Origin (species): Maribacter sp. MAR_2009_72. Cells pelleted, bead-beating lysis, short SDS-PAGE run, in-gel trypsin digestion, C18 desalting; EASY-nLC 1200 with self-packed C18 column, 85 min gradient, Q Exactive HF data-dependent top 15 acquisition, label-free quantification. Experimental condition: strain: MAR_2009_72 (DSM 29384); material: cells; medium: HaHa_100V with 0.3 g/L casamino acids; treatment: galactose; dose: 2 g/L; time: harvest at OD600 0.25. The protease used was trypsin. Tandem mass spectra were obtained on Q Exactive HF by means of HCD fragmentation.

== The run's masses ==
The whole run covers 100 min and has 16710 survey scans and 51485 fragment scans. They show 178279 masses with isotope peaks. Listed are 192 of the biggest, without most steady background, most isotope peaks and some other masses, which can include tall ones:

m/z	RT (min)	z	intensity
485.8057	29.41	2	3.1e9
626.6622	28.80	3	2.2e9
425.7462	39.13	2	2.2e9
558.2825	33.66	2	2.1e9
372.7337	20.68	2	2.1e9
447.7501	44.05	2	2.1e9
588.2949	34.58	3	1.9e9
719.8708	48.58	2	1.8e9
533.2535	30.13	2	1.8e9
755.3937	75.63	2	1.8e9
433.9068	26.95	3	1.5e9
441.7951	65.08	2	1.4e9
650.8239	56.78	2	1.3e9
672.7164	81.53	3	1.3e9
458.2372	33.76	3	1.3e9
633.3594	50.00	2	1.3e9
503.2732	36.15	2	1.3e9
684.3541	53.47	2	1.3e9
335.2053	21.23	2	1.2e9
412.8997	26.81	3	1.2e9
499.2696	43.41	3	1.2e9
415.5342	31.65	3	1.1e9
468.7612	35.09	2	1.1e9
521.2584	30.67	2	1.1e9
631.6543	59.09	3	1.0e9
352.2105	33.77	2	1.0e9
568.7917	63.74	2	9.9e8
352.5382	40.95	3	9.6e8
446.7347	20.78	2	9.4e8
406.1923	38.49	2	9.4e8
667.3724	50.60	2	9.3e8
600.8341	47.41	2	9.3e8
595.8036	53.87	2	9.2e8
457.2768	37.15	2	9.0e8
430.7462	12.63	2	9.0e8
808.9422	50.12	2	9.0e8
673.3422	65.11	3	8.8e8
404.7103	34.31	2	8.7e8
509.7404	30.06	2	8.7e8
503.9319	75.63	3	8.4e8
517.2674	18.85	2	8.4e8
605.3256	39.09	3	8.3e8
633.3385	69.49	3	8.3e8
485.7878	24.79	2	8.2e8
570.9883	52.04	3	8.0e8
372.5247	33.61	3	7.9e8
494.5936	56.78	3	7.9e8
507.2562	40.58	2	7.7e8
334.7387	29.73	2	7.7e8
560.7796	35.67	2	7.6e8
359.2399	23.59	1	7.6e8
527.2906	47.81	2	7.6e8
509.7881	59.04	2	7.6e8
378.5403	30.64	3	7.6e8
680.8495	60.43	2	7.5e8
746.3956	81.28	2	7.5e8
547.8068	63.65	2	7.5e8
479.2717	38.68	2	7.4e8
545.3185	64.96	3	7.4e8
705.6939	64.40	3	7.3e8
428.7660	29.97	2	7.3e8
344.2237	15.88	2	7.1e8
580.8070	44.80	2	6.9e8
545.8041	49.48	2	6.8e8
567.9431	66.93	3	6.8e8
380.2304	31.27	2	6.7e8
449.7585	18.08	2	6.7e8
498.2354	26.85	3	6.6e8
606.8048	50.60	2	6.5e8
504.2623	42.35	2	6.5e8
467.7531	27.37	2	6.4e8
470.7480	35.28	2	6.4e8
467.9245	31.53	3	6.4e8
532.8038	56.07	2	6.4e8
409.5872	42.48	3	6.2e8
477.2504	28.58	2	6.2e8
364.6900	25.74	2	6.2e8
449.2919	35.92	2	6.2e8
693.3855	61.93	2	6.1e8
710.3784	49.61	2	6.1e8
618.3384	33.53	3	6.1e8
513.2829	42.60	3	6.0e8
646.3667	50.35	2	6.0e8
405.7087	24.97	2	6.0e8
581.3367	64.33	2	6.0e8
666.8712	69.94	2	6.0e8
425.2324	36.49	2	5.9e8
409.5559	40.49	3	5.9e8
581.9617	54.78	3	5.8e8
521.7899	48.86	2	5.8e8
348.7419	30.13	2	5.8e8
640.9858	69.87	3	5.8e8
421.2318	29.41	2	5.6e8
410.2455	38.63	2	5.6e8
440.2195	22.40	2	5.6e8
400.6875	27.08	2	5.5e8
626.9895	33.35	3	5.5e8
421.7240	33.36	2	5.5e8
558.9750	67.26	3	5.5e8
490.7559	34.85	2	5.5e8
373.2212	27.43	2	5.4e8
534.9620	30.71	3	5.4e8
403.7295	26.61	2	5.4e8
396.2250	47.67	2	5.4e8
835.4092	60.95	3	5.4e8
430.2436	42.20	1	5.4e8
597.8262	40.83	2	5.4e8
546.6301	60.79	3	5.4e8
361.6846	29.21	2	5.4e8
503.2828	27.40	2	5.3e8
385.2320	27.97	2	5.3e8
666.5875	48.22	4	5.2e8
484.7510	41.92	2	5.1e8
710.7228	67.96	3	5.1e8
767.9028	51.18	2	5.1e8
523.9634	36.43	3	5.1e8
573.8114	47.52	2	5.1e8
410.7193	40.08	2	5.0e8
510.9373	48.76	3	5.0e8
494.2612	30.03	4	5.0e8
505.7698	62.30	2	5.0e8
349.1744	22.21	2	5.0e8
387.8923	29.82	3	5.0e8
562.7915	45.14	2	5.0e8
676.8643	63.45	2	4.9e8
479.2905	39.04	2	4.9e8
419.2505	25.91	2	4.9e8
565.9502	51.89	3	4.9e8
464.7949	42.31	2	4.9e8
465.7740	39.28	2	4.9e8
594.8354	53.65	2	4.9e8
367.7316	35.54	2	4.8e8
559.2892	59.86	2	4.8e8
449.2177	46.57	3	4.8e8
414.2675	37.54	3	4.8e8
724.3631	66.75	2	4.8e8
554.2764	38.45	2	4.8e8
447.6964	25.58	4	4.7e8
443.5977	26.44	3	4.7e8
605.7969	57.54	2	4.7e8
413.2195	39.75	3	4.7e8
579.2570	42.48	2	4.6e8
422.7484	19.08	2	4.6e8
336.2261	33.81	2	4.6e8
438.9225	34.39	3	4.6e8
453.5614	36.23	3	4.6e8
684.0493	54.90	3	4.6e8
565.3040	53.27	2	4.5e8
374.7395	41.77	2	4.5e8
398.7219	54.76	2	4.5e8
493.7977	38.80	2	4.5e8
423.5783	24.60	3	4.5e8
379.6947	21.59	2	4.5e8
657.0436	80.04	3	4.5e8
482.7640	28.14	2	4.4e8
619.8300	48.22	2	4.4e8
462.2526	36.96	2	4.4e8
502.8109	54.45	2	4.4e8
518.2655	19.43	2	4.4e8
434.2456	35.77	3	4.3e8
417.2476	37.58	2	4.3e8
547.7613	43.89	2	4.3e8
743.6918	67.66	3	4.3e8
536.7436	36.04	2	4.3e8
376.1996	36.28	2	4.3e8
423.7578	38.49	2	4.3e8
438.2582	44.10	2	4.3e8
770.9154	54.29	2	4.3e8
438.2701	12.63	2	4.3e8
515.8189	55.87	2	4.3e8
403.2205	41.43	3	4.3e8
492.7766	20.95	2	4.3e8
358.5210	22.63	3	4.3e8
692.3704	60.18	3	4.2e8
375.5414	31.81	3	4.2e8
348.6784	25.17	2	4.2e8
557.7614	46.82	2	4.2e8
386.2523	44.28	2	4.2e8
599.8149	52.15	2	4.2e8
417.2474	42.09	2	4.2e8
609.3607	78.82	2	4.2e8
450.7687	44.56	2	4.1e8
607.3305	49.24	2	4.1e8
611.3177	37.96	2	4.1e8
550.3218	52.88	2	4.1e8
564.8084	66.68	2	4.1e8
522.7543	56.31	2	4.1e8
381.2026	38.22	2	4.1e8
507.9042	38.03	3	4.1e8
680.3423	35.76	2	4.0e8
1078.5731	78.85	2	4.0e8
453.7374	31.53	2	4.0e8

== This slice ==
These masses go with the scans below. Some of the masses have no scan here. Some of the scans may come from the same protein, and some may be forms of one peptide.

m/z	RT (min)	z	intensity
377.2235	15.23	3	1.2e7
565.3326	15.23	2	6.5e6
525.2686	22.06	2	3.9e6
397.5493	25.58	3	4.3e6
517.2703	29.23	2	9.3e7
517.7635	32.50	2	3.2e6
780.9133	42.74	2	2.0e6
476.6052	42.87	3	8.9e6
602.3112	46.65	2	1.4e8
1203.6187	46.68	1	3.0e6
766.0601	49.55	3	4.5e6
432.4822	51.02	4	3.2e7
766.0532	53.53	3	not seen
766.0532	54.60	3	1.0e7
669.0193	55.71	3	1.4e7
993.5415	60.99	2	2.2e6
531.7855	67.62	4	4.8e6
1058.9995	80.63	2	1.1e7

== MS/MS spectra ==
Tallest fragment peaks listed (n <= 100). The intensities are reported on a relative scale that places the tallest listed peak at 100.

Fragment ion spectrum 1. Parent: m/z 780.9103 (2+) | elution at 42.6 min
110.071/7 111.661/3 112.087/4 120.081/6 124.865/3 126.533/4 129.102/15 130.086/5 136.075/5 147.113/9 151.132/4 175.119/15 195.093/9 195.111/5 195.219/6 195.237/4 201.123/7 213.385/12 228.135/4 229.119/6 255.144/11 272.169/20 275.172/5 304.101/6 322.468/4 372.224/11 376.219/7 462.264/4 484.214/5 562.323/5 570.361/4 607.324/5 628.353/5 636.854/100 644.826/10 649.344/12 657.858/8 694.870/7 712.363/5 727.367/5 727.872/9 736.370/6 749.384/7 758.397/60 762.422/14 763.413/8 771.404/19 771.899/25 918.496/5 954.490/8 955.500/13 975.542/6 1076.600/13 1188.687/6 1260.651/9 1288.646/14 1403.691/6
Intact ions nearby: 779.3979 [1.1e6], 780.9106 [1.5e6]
Best candidate: VEQQTNVLSSVTGAK
Estimated probability: 90%
Alternatives: nothing close
Ion assignments:
y1-H2O	129.102
y1-NH3	130.086
y1	147.113
a2	201.123
b2	229.119
y3	275.172
y4	376.219
y6	562.323
y7	649.344
y13-H2O++	657.858
y8	762.422
precursor-H2O++	771.899
y10	975.542
y11	1076.600

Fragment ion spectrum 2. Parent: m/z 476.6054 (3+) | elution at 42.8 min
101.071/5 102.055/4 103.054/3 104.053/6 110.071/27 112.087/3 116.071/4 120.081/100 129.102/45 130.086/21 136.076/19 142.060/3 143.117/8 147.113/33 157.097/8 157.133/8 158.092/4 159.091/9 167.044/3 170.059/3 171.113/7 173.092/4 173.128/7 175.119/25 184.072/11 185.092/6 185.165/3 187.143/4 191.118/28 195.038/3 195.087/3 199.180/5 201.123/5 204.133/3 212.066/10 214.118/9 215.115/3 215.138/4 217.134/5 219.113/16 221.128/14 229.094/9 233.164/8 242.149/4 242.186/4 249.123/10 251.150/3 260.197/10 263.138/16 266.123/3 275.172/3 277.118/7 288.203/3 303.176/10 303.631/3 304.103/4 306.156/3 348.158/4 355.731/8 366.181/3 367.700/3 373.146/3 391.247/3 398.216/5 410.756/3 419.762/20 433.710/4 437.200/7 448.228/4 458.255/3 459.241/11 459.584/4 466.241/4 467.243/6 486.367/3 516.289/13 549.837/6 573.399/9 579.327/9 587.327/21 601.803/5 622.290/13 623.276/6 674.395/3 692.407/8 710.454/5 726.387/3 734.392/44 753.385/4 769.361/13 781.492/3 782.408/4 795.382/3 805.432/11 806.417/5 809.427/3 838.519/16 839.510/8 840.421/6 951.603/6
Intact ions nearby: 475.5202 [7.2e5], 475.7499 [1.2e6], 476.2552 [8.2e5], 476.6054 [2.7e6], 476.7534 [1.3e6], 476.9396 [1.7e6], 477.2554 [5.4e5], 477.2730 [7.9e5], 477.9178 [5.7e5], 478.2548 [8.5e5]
Best candidate: no peptide assigned
Several fragments fit a peptide of similar m/z: FAFANNLR (2+), giving y1 175.119, b2 219.113, y2 288.203, b3 366.181, y4 516.289, y5 587.327, y6 734.392, y7 805.432

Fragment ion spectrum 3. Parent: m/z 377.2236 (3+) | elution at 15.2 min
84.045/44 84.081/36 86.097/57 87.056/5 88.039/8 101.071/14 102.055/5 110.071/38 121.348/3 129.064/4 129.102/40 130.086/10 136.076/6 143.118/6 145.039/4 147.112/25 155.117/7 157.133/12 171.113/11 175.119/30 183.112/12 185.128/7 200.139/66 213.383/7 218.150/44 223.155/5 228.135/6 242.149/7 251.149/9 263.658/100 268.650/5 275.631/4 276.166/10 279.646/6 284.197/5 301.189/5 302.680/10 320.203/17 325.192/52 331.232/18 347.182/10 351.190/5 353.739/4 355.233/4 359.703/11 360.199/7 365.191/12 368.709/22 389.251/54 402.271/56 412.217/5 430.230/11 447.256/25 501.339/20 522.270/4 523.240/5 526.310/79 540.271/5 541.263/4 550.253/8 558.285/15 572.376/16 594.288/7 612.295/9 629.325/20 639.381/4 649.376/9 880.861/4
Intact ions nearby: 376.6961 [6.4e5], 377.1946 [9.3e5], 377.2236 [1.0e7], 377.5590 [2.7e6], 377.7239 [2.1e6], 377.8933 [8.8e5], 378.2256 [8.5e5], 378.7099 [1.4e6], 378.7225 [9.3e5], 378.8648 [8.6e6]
Best candidate: KATEQAVAIAK
Estimated probability: 99%
Alternatives: nothing close
Source protein: TldD protein (SAMN05192540_3636, A0A1H4U1K2, Maribacter dokdonensis)
Ion assignments:
imm E-H2O	84.045
imm K-NH3	84.081
imm L/I	86.097
imm Q	101.071
imm E	102.055
y1-H2O	129.102
y1-NH3	130.086
y1	147.112
b2-NH3	183.112
b2	200.139
y2	218.150
AVA internal	242.149
b5++	279.646
VAI internal	284.197
b3	301.189
y3	331.232
AVAI internal	355.233
y4	402.271
b4-H2O	412.217
b4	430.230
y5	501.339
b5-H2O	540.271
b5-NH3	541.263
b5	558.285
y6	572.376
b6-NH3	612.295
b6	629.325

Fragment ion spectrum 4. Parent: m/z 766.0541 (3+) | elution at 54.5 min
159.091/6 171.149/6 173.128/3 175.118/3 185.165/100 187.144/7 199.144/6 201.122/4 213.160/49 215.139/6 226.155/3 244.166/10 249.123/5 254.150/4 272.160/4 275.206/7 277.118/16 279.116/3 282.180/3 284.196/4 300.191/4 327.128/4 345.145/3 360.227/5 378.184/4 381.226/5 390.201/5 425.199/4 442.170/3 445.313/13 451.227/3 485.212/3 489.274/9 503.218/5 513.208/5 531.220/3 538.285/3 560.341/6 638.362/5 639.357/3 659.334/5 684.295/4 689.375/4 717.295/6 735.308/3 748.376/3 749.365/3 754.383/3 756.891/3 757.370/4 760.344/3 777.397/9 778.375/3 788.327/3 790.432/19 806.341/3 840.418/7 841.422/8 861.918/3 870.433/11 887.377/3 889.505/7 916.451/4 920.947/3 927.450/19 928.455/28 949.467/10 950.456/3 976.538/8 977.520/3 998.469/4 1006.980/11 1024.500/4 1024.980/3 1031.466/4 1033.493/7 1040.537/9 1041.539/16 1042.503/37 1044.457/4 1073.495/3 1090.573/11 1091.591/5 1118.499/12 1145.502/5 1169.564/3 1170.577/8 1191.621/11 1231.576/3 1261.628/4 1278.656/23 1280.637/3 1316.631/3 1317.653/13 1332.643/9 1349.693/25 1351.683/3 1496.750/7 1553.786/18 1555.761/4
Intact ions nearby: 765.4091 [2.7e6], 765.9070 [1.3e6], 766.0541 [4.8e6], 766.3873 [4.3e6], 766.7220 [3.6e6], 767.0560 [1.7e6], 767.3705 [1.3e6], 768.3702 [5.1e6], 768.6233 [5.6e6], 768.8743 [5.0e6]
Best candidate: VIAN[Deamidated]GTWGFASTNSVTEDGIKK
Estimated probability: 90%
Alternatives: nothing close
Source protein: TldD protein (SAMN05192540_3636, A0A1H4U1K2, Maribacter dokdonensis)
Ion assignments:
imm W	159.091
VT-CO internal	173.128
a2	185.165
VT internal	201.122
b2	213.160
y5-NH3++	272.160
y2	275.206
b3	284.196
y4	445.313
y5	560.341
y6	689.375
y15++	777.397
y7	790.432
y16-NH3++	861.918
y16++	870.433
y8	889.505
y17++	920.947
y18++	949.467
y9	976.538
y19-NH3++	998.469
y19++	1006.980
y20-H2O++	1033.493
y20++	1042.503
y10	1090.573
y11	1191.621
y12-NH3	1261.628
y12	1278.656
y13	1349.693
y14	1496.750
y15	1553.786

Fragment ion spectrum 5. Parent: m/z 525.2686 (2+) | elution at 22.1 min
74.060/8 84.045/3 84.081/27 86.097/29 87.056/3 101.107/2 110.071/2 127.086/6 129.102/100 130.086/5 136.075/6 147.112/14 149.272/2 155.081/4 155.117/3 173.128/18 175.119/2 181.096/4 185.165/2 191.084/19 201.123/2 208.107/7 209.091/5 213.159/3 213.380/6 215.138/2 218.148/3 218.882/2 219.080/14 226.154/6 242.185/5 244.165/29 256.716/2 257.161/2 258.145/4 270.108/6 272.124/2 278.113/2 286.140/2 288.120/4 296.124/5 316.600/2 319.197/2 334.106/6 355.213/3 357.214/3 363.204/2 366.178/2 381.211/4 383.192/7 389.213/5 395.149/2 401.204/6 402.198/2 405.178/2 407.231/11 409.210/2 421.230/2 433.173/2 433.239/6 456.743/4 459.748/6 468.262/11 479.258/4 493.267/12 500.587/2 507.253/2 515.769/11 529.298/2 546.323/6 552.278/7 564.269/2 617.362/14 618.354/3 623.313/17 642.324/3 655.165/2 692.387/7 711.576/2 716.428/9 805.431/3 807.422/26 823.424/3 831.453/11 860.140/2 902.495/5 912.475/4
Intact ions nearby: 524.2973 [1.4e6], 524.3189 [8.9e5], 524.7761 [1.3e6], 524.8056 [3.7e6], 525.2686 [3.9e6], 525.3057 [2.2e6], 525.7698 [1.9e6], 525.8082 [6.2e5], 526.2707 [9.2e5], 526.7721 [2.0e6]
Best candidate: M[Oxidation]ADVALNTAK
Estimated probability: 99%
Alternatives: nothing close
Source protein: TldD protein (SAMN05192540_3636, A0A1H4U1K2, Maribacter dokdonensis)
Ion assignments:
imm T	74.060
imm K-NH3	84.081
imm L/I	86.097
imm N	87.056
imm K	101.107
y1-H2O	129.102
y1-NH3	130.086
y1	147.112
b2-CH4SO	155.081
a2	191.084
y2-NH3	201.123
y2	218.148
b2	219.080
b3-CH4SO	270.108
ADV internal	286.140
y3	319.197
b3	334.106
a4	405.178
b4	433.173
y4	433.239
precursor-CH4SO++	493.267
y5-NH3	529.298
y5	546.323
y6	617.362
y7	716.428
y8	831.453
y9	902.495

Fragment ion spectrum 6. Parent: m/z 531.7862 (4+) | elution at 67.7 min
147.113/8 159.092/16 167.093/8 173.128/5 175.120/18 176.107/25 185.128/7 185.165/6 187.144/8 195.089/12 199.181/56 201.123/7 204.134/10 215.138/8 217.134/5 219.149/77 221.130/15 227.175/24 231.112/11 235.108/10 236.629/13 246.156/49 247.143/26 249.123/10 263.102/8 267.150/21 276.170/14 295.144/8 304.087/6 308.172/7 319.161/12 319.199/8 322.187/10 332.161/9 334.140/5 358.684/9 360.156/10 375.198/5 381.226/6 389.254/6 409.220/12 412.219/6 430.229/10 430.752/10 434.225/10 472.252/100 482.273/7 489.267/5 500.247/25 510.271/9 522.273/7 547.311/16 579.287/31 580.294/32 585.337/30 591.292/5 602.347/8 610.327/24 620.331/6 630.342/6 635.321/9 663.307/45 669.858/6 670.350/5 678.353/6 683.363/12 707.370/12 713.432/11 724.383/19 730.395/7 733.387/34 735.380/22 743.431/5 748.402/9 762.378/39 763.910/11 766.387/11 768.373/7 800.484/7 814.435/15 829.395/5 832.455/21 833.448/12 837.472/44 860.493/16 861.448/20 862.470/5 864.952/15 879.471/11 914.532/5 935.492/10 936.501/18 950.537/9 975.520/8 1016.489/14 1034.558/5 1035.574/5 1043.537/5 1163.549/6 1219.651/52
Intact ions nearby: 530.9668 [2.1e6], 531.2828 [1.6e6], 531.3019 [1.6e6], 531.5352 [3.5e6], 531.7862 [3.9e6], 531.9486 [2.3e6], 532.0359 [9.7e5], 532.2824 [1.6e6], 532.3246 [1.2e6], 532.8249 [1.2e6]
Best candidate: VFFTTLGHPFDFKIPEAR via the M+2 peak
Estimated probability: 99%
Alternatives: nothing close
Ion assignments:
y1	175.120
a2	219.149
y4++	236.629
y2	246.156
b2	247.143
LGH internal	308.172
PFD internal	360.156
y3	375.198
FKI internal	389.254
TLGH internal	409.220
y7++	430.752
y4	472.252
y5	585.337
y10++	610.327
PFDFK internal	635.321
y11-H2O++	669.858
y11-NH3++	670.350
y12++	707.370
y6	713.432
b7-H2O	748.402
y13++	763.910
y14++	814.435
y7	860.493
y15++	864.952
y8	975.520
y10	1219.651

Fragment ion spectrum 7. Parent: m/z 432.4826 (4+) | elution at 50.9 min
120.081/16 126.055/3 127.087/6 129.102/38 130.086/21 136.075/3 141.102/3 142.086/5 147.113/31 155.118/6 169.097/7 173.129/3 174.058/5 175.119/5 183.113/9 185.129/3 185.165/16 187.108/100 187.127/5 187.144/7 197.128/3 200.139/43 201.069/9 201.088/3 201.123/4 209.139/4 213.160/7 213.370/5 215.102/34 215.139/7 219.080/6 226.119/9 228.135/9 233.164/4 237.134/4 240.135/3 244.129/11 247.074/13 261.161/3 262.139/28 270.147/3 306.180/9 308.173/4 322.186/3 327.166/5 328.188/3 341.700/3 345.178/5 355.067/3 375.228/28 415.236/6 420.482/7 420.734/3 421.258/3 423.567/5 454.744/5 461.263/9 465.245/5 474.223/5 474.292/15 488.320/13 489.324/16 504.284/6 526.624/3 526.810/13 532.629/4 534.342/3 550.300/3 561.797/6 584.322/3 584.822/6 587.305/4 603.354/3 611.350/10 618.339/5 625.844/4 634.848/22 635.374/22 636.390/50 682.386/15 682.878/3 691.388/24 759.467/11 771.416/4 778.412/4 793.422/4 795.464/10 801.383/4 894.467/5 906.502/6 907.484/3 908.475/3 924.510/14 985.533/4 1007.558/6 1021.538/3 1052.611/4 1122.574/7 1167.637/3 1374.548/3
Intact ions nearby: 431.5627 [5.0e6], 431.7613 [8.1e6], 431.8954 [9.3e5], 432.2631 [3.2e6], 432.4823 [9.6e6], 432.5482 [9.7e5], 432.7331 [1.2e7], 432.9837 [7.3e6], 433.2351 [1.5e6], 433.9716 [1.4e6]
Best candidate: none found

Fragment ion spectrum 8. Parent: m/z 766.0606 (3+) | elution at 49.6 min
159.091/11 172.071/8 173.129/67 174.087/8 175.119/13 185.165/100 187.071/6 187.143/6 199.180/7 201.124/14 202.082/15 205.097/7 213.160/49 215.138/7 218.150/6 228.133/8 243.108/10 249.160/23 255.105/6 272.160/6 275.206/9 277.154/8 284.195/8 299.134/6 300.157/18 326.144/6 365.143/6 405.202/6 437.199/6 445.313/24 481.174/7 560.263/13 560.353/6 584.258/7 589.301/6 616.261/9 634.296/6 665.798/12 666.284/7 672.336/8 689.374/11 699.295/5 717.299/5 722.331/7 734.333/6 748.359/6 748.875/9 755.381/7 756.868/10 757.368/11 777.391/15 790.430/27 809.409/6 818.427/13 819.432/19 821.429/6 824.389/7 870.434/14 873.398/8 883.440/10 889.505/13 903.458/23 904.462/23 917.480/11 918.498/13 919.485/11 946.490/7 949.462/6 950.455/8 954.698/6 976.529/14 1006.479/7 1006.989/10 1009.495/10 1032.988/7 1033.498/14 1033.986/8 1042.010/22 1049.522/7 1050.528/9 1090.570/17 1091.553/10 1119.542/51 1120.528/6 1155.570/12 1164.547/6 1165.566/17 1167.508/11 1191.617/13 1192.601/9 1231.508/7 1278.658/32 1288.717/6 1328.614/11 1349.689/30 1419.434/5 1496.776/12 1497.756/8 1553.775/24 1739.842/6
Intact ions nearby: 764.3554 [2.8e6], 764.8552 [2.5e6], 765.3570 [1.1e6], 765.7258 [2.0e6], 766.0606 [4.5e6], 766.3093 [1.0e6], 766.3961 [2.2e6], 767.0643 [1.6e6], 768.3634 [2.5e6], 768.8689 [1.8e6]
Best candidate: VIANGTWGFASTNSVTEDGIKK via the M+1 peak
Estimated probability: 99%
Alternatives: nothing close
Source protein: TldD protein (SAMN05192540_3636, A0A1H4U1K2, Maribacter dokdonensis)
Ion assignments:
imm W	159.091
a2	185.165
b2	213.160
ANG internal	243.108
y5-NH3++	272.160
y2	275.206
b3	284.195
y4	445.313
y6	689.374
y14++	748.875
y15++	777.391
y7	790.430
y16++	870.434
y8	889.505
b9	946.490
y18++	949.462
y9	976.529
y19++	1006.479
y19++ M+1	1006.989
y20-H2O++	1032.988
y20-NH3++	1033.498
y20++	1042.010
y10	1090.570
y11	1191.617
y12	1278.658
y13	1349.689
y14	1496.776
y15	1553.775
y16	1739.842

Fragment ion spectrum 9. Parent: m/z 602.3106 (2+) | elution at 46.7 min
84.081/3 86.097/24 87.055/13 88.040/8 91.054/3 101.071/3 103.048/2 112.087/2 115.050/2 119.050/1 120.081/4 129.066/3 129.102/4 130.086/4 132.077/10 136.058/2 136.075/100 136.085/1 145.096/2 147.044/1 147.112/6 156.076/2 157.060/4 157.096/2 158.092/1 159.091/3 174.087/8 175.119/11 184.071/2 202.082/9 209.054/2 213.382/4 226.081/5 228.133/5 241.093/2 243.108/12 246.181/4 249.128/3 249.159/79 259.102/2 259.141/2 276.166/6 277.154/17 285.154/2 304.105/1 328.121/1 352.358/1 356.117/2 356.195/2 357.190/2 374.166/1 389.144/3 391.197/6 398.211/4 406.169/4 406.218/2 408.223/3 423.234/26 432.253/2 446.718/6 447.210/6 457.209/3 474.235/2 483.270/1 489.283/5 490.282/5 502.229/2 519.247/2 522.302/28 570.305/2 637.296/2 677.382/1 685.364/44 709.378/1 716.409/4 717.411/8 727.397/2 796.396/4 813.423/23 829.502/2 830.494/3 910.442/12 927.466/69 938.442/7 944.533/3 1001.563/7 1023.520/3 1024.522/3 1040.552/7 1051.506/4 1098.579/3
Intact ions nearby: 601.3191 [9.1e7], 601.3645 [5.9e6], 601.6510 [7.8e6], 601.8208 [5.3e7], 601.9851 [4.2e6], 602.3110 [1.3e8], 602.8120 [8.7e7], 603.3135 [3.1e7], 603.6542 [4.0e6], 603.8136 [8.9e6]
Best candidate: YLNQYVFTR
Estimated probability: 99%
Alternatives: nothing close
Source protein: TldD protein (SAMN05192540_3636, A0A1H4U1K2, Maribacter dokdonensis)
Ion assignments:
imm L/I	86.097
imm N	87.055
imm Q	101.071
imm R-NH3	112.087
imm F	120.081
imm Y	136.075
y1-NH3	158.092
y1	175.119
LN internal	228.133
NQ internal	243.108
a2	249.159
b2-H2O	259.141
y2	276.166
b2	277.154
LNQ internal	356.195
b3-NH3	374.166
b3	391.197
y6-H2O++	398.211
NQY internal	406.169
y3	423.234
b4-NH3	502.229
y4	522.302
y5	685.364
y6-NH3	796.396
y6	813.423
b7-H2O	910.442
y7	927.466
y8-NH3	1023.520
y8-NH3 M+1	1024.522
y8	1040.552

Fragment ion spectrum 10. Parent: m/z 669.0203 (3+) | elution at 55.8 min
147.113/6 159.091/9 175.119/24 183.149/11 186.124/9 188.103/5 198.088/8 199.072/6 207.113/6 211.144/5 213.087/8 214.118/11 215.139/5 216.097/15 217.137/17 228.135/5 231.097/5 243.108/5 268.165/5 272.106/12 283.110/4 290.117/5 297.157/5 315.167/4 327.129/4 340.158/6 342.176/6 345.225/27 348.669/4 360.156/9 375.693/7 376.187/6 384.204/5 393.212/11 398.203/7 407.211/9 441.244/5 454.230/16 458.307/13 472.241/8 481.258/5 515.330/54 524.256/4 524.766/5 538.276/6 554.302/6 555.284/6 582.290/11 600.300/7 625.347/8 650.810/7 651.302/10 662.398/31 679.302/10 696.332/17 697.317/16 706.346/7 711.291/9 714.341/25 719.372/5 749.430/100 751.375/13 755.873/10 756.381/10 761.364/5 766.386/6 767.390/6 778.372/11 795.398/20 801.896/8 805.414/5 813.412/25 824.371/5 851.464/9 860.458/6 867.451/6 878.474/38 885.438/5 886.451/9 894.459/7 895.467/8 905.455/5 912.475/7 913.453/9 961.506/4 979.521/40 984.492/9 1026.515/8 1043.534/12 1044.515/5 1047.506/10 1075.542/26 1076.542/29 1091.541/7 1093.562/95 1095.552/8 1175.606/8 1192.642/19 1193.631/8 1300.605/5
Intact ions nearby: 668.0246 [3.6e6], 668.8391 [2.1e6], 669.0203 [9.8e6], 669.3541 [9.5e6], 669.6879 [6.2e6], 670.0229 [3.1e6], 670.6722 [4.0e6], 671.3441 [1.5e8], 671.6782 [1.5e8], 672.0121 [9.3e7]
Best candidate: EDKVQNVVNTESFGIGIR
Estimated probability: 90%
Alternatives: nothing close
Source protein: TldD protein (SAMN05192540_3636, A0A1H4U1K2, Maribacter dokdonensis)
Ion assignments:
y1	175.119
NV-CO internal	186.124
NT-CO internal	188.103
NT-H2O internal	198.088
TE-H2O internal	213.087
NV internal	214.118
NT internal	216.097
VQ internal	228.135
TE internal	231.097
QN internal	243.108
VNT-H2O internal	297.157
VNT internal	315.167
VQN internal	342.176
y3	345.225
b6-H2O++	348.669
b7-H2O++	398.203
b7++	407.211
VQNV internal	441.244
b4-H2O	454.230
y4	458.307
b4	472.241
y9-H2O++	481.258
y5	515.330
y10-H2O++	538.276
b10-H2O++	555.284
b5-H2O	582.290
b5	600.300
y6	662.398
b6-H2O	696.332
b6-NH3	697.317
b6	714.341
y7	749.430
b7-H2O	795.398
b7	813.412
y8-H2O	860.458
y8	878.474
b8-H2O	894.459
b8-H2O M+1	895.467
b8	912.475
y9-H2O	961.506
y9	979.521
b9	1026.515
y10-H2O	1075.542
y10-NH3	1076.542
y10	1093.562
y11-NH3	1175.606
y11	1192.642

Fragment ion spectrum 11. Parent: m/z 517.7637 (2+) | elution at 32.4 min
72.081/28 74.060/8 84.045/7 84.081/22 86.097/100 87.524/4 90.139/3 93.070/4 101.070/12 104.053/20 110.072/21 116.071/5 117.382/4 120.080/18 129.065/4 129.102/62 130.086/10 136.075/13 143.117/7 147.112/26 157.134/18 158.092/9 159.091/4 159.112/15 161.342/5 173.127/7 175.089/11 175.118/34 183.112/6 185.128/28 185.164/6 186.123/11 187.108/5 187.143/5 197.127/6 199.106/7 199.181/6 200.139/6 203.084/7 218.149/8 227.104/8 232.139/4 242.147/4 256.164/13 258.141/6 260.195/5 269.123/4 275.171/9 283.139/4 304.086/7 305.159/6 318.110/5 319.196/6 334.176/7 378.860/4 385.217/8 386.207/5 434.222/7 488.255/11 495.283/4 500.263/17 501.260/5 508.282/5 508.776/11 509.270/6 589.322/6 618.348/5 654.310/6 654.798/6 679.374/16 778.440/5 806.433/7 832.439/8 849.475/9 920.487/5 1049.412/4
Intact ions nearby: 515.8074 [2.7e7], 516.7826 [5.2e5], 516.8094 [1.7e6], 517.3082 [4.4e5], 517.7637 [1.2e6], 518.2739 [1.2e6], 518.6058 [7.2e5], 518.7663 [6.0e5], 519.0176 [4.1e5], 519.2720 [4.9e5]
Relative to scan 5, this peptide measures about 15.01 Da lighter. The peaks in common include scan 5's y1, y2 and y3.
Best candidate: MADVALN[Deamidated]TAK
Estimated probability: 95%
Alternatives: nothing close
Source protein: TldD protein (SAMN05192540_3636, A0A1H4U1K2, Maribacter dokdonensis)
Ion assignments:
imm V	72.081
imm T	74.060
imm K-NH3	84.081
imm L/I	86.097
imm M	104.053
y1-H2O	129.102
y1-NH3	130.086
y1	147.112
a2	175.089
y2-H2O	200.139
b2	203.084
y2	218.149
b3	318.110
y3	319.196
y4	434.222
y6	618.348
y8	832.439

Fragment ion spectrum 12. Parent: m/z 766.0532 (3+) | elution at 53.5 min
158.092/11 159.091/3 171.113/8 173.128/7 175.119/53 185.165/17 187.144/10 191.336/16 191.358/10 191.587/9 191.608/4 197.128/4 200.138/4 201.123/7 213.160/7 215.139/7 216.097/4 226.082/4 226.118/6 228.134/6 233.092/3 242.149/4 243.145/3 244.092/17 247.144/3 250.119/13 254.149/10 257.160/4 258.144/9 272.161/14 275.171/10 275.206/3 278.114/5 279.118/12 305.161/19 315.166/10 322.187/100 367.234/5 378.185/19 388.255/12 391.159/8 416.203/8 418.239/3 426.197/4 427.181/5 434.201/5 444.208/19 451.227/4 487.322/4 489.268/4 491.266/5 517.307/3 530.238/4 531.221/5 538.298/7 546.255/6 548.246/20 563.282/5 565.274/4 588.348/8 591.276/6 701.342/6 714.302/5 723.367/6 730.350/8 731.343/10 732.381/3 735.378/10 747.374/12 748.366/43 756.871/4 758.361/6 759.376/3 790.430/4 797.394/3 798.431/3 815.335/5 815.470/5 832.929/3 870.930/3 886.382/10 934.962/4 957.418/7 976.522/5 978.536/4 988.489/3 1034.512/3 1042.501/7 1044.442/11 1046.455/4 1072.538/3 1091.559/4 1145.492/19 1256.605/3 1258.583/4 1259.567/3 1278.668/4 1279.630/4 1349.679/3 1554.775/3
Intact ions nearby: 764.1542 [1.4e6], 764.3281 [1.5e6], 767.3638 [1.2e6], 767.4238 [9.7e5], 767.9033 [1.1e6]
The same precursor as scan 4. A modification may sit on another residue here, which would move the fragments between the two sites. Shared peaks include scan 4's b2, y2, y7, y9 and y20++.
Best candidate: VIANGTWGFASTN[Deamidated]SVTEDGIKK
Estimated probability: 75%
Alternatives: nothing close
Source protein: TldD protein (SAMN05192540_3636, A0A1H4U1K2, Maribacter dokdonensis), if the peptide is right
Ion assignments:
imm W	159.091
a2	185.165
b2	213.160
y5-NH3++	272.161
y2	275.206
b6-H2O	538.298
y7	790.430
y16++	870.930
y9	976.522
y20++	1042.501
y10	1091.559
y12	1279.630
y15	1554.775

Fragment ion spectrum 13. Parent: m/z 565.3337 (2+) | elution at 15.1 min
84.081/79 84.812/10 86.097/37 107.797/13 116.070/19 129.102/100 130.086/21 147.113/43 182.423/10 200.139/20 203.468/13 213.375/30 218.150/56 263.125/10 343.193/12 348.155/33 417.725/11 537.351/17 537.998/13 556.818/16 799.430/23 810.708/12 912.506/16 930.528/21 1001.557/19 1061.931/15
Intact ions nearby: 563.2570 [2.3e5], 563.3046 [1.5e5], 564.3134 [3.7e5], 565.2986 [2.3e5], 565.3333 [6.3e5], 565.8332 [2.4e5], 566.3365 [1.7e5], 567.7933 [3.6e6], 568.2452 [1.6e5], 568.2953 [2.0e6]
The same neutral mass as scan 3, in a different charge state and at about the same time. The peaks in common include scan 3's b2, y1 and y2.
Best candidate: KATEQAVAIAK
Estimated probability: 99%
Alternatives: nothing close
Source protein: TldD protein (SAMN05192540_3636, A0A1H4U1K2, Maribacter dokdonensis)
Ion assignments:
imm K-NH3	84.081
imm L/I	86.097
y1-H2O	129.102
y1-NH3	130.086
y1	147.113
b2	200.139
y2	218.150
precursor-NH3++	556.818
b8	799.430
b9	912.506
y9	930.528
y10	1001.557

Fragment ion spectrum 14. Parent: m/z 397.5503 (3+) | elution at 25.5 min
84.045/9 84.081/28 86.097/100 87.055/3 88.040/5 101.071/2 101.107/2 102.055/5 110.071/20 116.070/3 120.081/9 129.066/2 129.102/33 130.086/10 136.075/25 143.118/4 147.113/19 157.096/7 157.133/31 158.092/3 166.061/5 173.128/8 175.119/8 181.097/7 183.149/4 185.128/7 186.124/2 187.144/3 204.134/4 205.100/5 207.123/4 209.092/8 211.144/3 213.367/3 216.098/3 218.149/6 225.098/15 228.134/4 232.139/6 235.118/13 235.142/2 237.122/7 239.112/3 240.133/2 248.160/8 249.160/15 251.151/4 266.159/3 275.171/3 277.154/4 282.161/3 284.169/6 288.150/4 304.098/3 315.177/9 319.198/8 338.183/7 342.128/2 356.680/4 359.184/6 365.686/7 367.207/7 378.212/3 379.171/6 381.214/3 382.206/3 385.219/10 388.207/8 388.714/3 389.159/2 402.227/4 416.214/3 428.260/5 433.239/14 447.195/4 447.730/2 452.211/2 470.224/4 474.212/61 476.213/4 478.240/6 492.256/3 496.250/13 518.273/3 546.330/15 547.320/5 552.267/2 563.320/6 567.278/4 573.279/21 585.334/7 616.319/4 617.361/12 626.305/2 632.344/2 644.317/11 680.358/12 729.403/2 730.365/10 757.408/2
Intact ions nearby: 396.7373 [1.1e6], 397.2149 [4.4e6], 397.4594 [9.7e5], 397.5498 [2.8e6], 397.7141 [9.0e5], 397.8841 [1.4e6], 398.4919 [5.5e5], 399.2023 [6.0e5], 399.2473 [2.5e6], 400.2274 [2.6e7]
Best candidate: RMADVALNTAK via the M+1 peak
Estimated probability: 99%
Alternatives: nothing close
Source protein: TldD protein (SAMN05192540_3636, A0A1H4U1K2, Maribacter dokdonensis)
Ion assignments:
imm K-NH3	84.081
imm L/I	86.097
imm N	87.055
imm D	88.040
imm K	101.107
y1-H2O	129.102
y1-NH3	130.086
y1	147.113
y2	218.149
b2	288.150
y3	319.198
b3	359.184
y4-NH3	416.214
y4	433.239
b4	474.212
b9-NH3++	478.240
y5	546.330
b5	573.279
a6	616.319
y6	617.361
b6-H2O	626.305
b6	644.317
a7	729.403
b7	757.408

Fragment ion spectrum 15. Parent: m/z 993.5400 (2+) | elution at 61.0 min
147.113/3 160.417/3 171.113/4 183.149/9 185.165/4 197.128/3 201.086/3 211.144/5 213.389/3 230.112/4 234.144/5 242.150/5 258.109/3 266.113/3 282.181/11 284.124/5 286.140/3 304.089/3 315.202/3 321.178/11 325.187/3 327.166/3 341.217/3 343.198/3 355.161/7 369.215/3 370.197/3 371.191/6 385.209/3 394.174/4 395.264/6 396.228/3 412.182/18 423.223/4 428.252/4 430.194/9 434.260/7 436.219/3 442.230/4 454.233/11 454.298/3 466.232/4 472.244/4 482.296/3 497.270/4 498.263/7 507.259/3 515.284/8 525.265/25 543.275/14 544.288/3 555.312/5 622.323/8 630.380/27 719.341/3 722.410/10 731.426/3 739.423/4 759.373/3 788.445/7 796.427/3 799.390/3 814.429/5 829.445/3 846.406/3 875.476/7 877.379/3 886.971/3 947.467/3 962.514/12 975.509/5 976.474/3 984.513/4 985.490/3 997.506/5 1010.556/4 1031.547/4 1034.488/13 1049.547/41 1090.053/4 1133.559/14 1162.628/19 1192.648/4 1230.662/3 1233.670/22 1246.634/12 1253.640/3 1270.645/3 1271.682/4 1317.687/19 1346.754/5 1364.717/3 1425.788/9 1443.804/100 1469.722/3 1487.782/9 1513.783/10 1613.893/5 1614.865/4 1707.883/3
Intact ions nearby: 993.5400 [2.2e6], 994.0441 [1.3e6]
Best candidate: EATAGLPIAISSSGTPVISSK
Estimated probability: 99%
Alternatives: nothing close
Ion assignments:
y1	147.113
GL internal	171.113
LP-CO internal	183.149
PV internal	197.128
b2	201.086
LP internal	211.144
TAG internal	230.112
y2	234.144
AGL internal	242.150
PIA internal	282.181
b3-H2O	284.124
y3	321.178
TAGL internal	343.198
b4-H2O	355.161
LPIA internal	395.264
b5-H2O	412.182
b5	430.194
y4	434.260
PIAIS internal	482.296
a6	515.284
b6-H2O	525.265
b6	543.275
b7-H2O	622.323
y6	630.380
y15++	722.410
y7	731.426
y8	788.445
y9	875.476
y10	962.514
y11-H2O	1031.547
y11	1049.547
y12	1162.628
y13	1233.670
y14	1346.754
y15-H2O	1425.788
y15	1443.804
y17	1613.893

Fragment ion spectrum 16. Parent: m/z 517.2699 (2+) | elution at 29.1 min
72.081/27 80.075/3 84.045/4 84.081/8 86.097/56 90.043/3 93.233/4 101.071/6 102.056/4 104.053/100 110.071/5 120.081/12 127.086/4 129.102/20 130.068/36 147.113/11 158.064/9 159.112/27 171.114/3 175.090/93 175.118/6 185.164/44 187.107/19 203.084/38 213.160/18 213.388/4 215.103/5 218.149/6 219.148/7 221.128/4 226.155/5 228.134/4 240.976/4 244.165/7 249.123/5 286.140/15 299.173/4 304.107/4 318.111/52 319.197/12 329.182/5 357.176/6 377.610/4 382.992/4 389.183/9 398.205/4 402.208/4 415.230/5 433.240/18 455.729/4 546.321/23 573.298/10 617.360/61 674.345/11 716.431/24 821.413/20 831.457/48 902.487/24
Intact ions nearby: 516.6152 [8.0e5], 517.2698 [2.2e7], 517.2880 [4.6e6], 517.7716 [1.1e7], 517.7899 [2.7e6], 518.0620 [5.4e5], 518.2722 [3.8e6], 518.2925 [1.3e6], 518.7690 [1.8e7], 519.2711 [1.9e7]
Relative to scan 11, this peptide measures about 0.99 Da lighter. Recurring here: that scan's b2, b3, y1, y2 and y3. Shifted by that mass: scan 11's y4 to 433.240, y6 to 617.360, y8 to 831.457.
Best candidate: MADVALNTAK
Estimated probability: 99%
Alternatives: nothing close
Source protein: TldD protein (SAMN05192540_3636, A0A1H4U1K2, Maribacter dokdonensis)
Ion assignments:
imm V	72.081
imm K-NH3	84.081
imm L/I	86.097
imm M	104.053
y1-H2O	129.102
y1	147.113
VA internal	171.114
a2	175.090
DV-CO internal	187.107
b2	203.084
DV internal	215.103
y2	218.149
LN internal	228.134
ADV internal	286.140
ALN internal	299.173
b3	318.111
y3	319.197
LNT internal	329.182
ADVA internal	357.176
y4-H2O	415.230
y4	433.240
y5	546.321
y6	617.360
y7	716.431
y8	831.457
y9	902.487

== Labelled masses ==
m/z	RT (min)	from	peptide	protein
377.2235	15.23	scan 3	KATEQAVAIAK	TldD protein (A0A1H4U1K2)
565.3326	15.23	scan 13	KATEQAVAIAK	TldD protein (A0A1H4U1K2)
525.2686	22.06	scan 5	M[Oxidation]ADVALNTAK	TldD protein (A0A1H4U1K2)
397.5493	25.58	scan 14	RMADVALNTAK via the M+1 peak	TldD protein (A0A1H4U1K2)
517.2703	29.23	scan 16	MADVALNTAK	TldD protein (A0A1H4U1K2)
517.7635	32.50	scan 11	MADVALN[Deamidated]TAK	TldD protein (A0A1H4U1K2)
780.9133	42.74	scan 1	VEQQTNVLSSVTGAK	-
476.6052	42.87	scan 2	unassigned	-
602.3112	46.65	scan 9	YLNQYVFTR	TldD protein (A0A1H4U1K2)
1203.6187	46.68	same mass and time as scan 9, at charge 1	YLNQYVFTR	TldD protein (A0A1H4U1K2)
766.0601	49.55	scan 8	VIANGTWGFASTNSVTEDGIKK via the M+1 peak	TldD protein (A0A1H4U1K2)
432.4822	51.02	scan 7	unassigned	-
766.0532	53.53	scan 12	VIANGTWGFASTN[Deamidated]SVTEDGIKK (uncertain)	TldD protein (A0A1H4U1K2), if the peptide is right
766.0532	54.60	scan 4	VIAN[Deamidated]GTWGFASTNSVTEDGIKK	TldD protein (A0A1H4U1K2)
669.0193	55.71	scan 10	EDKVQNVVNTESFGIGIR	TldD protein (A0A1H4U1K2)
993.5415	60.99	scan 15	EATAGLPIAISSSGTPVISSK	-
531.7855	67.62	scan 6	VFFTTLGHPFDFKIPEAR via the M+2 peak	-
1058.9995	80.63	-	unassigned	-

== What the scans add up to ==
- Scans 3, 4, 5, 8, 9, 10, 11, 13, 14 and 16: 6 peptides of TldD protein (SAMN05192540_3636, A0A1H4U1K2, Maribacter dokdonensis). These scans cover residues 45-55 and 69-127 of its 546 residues. Scan 12 may belong here too.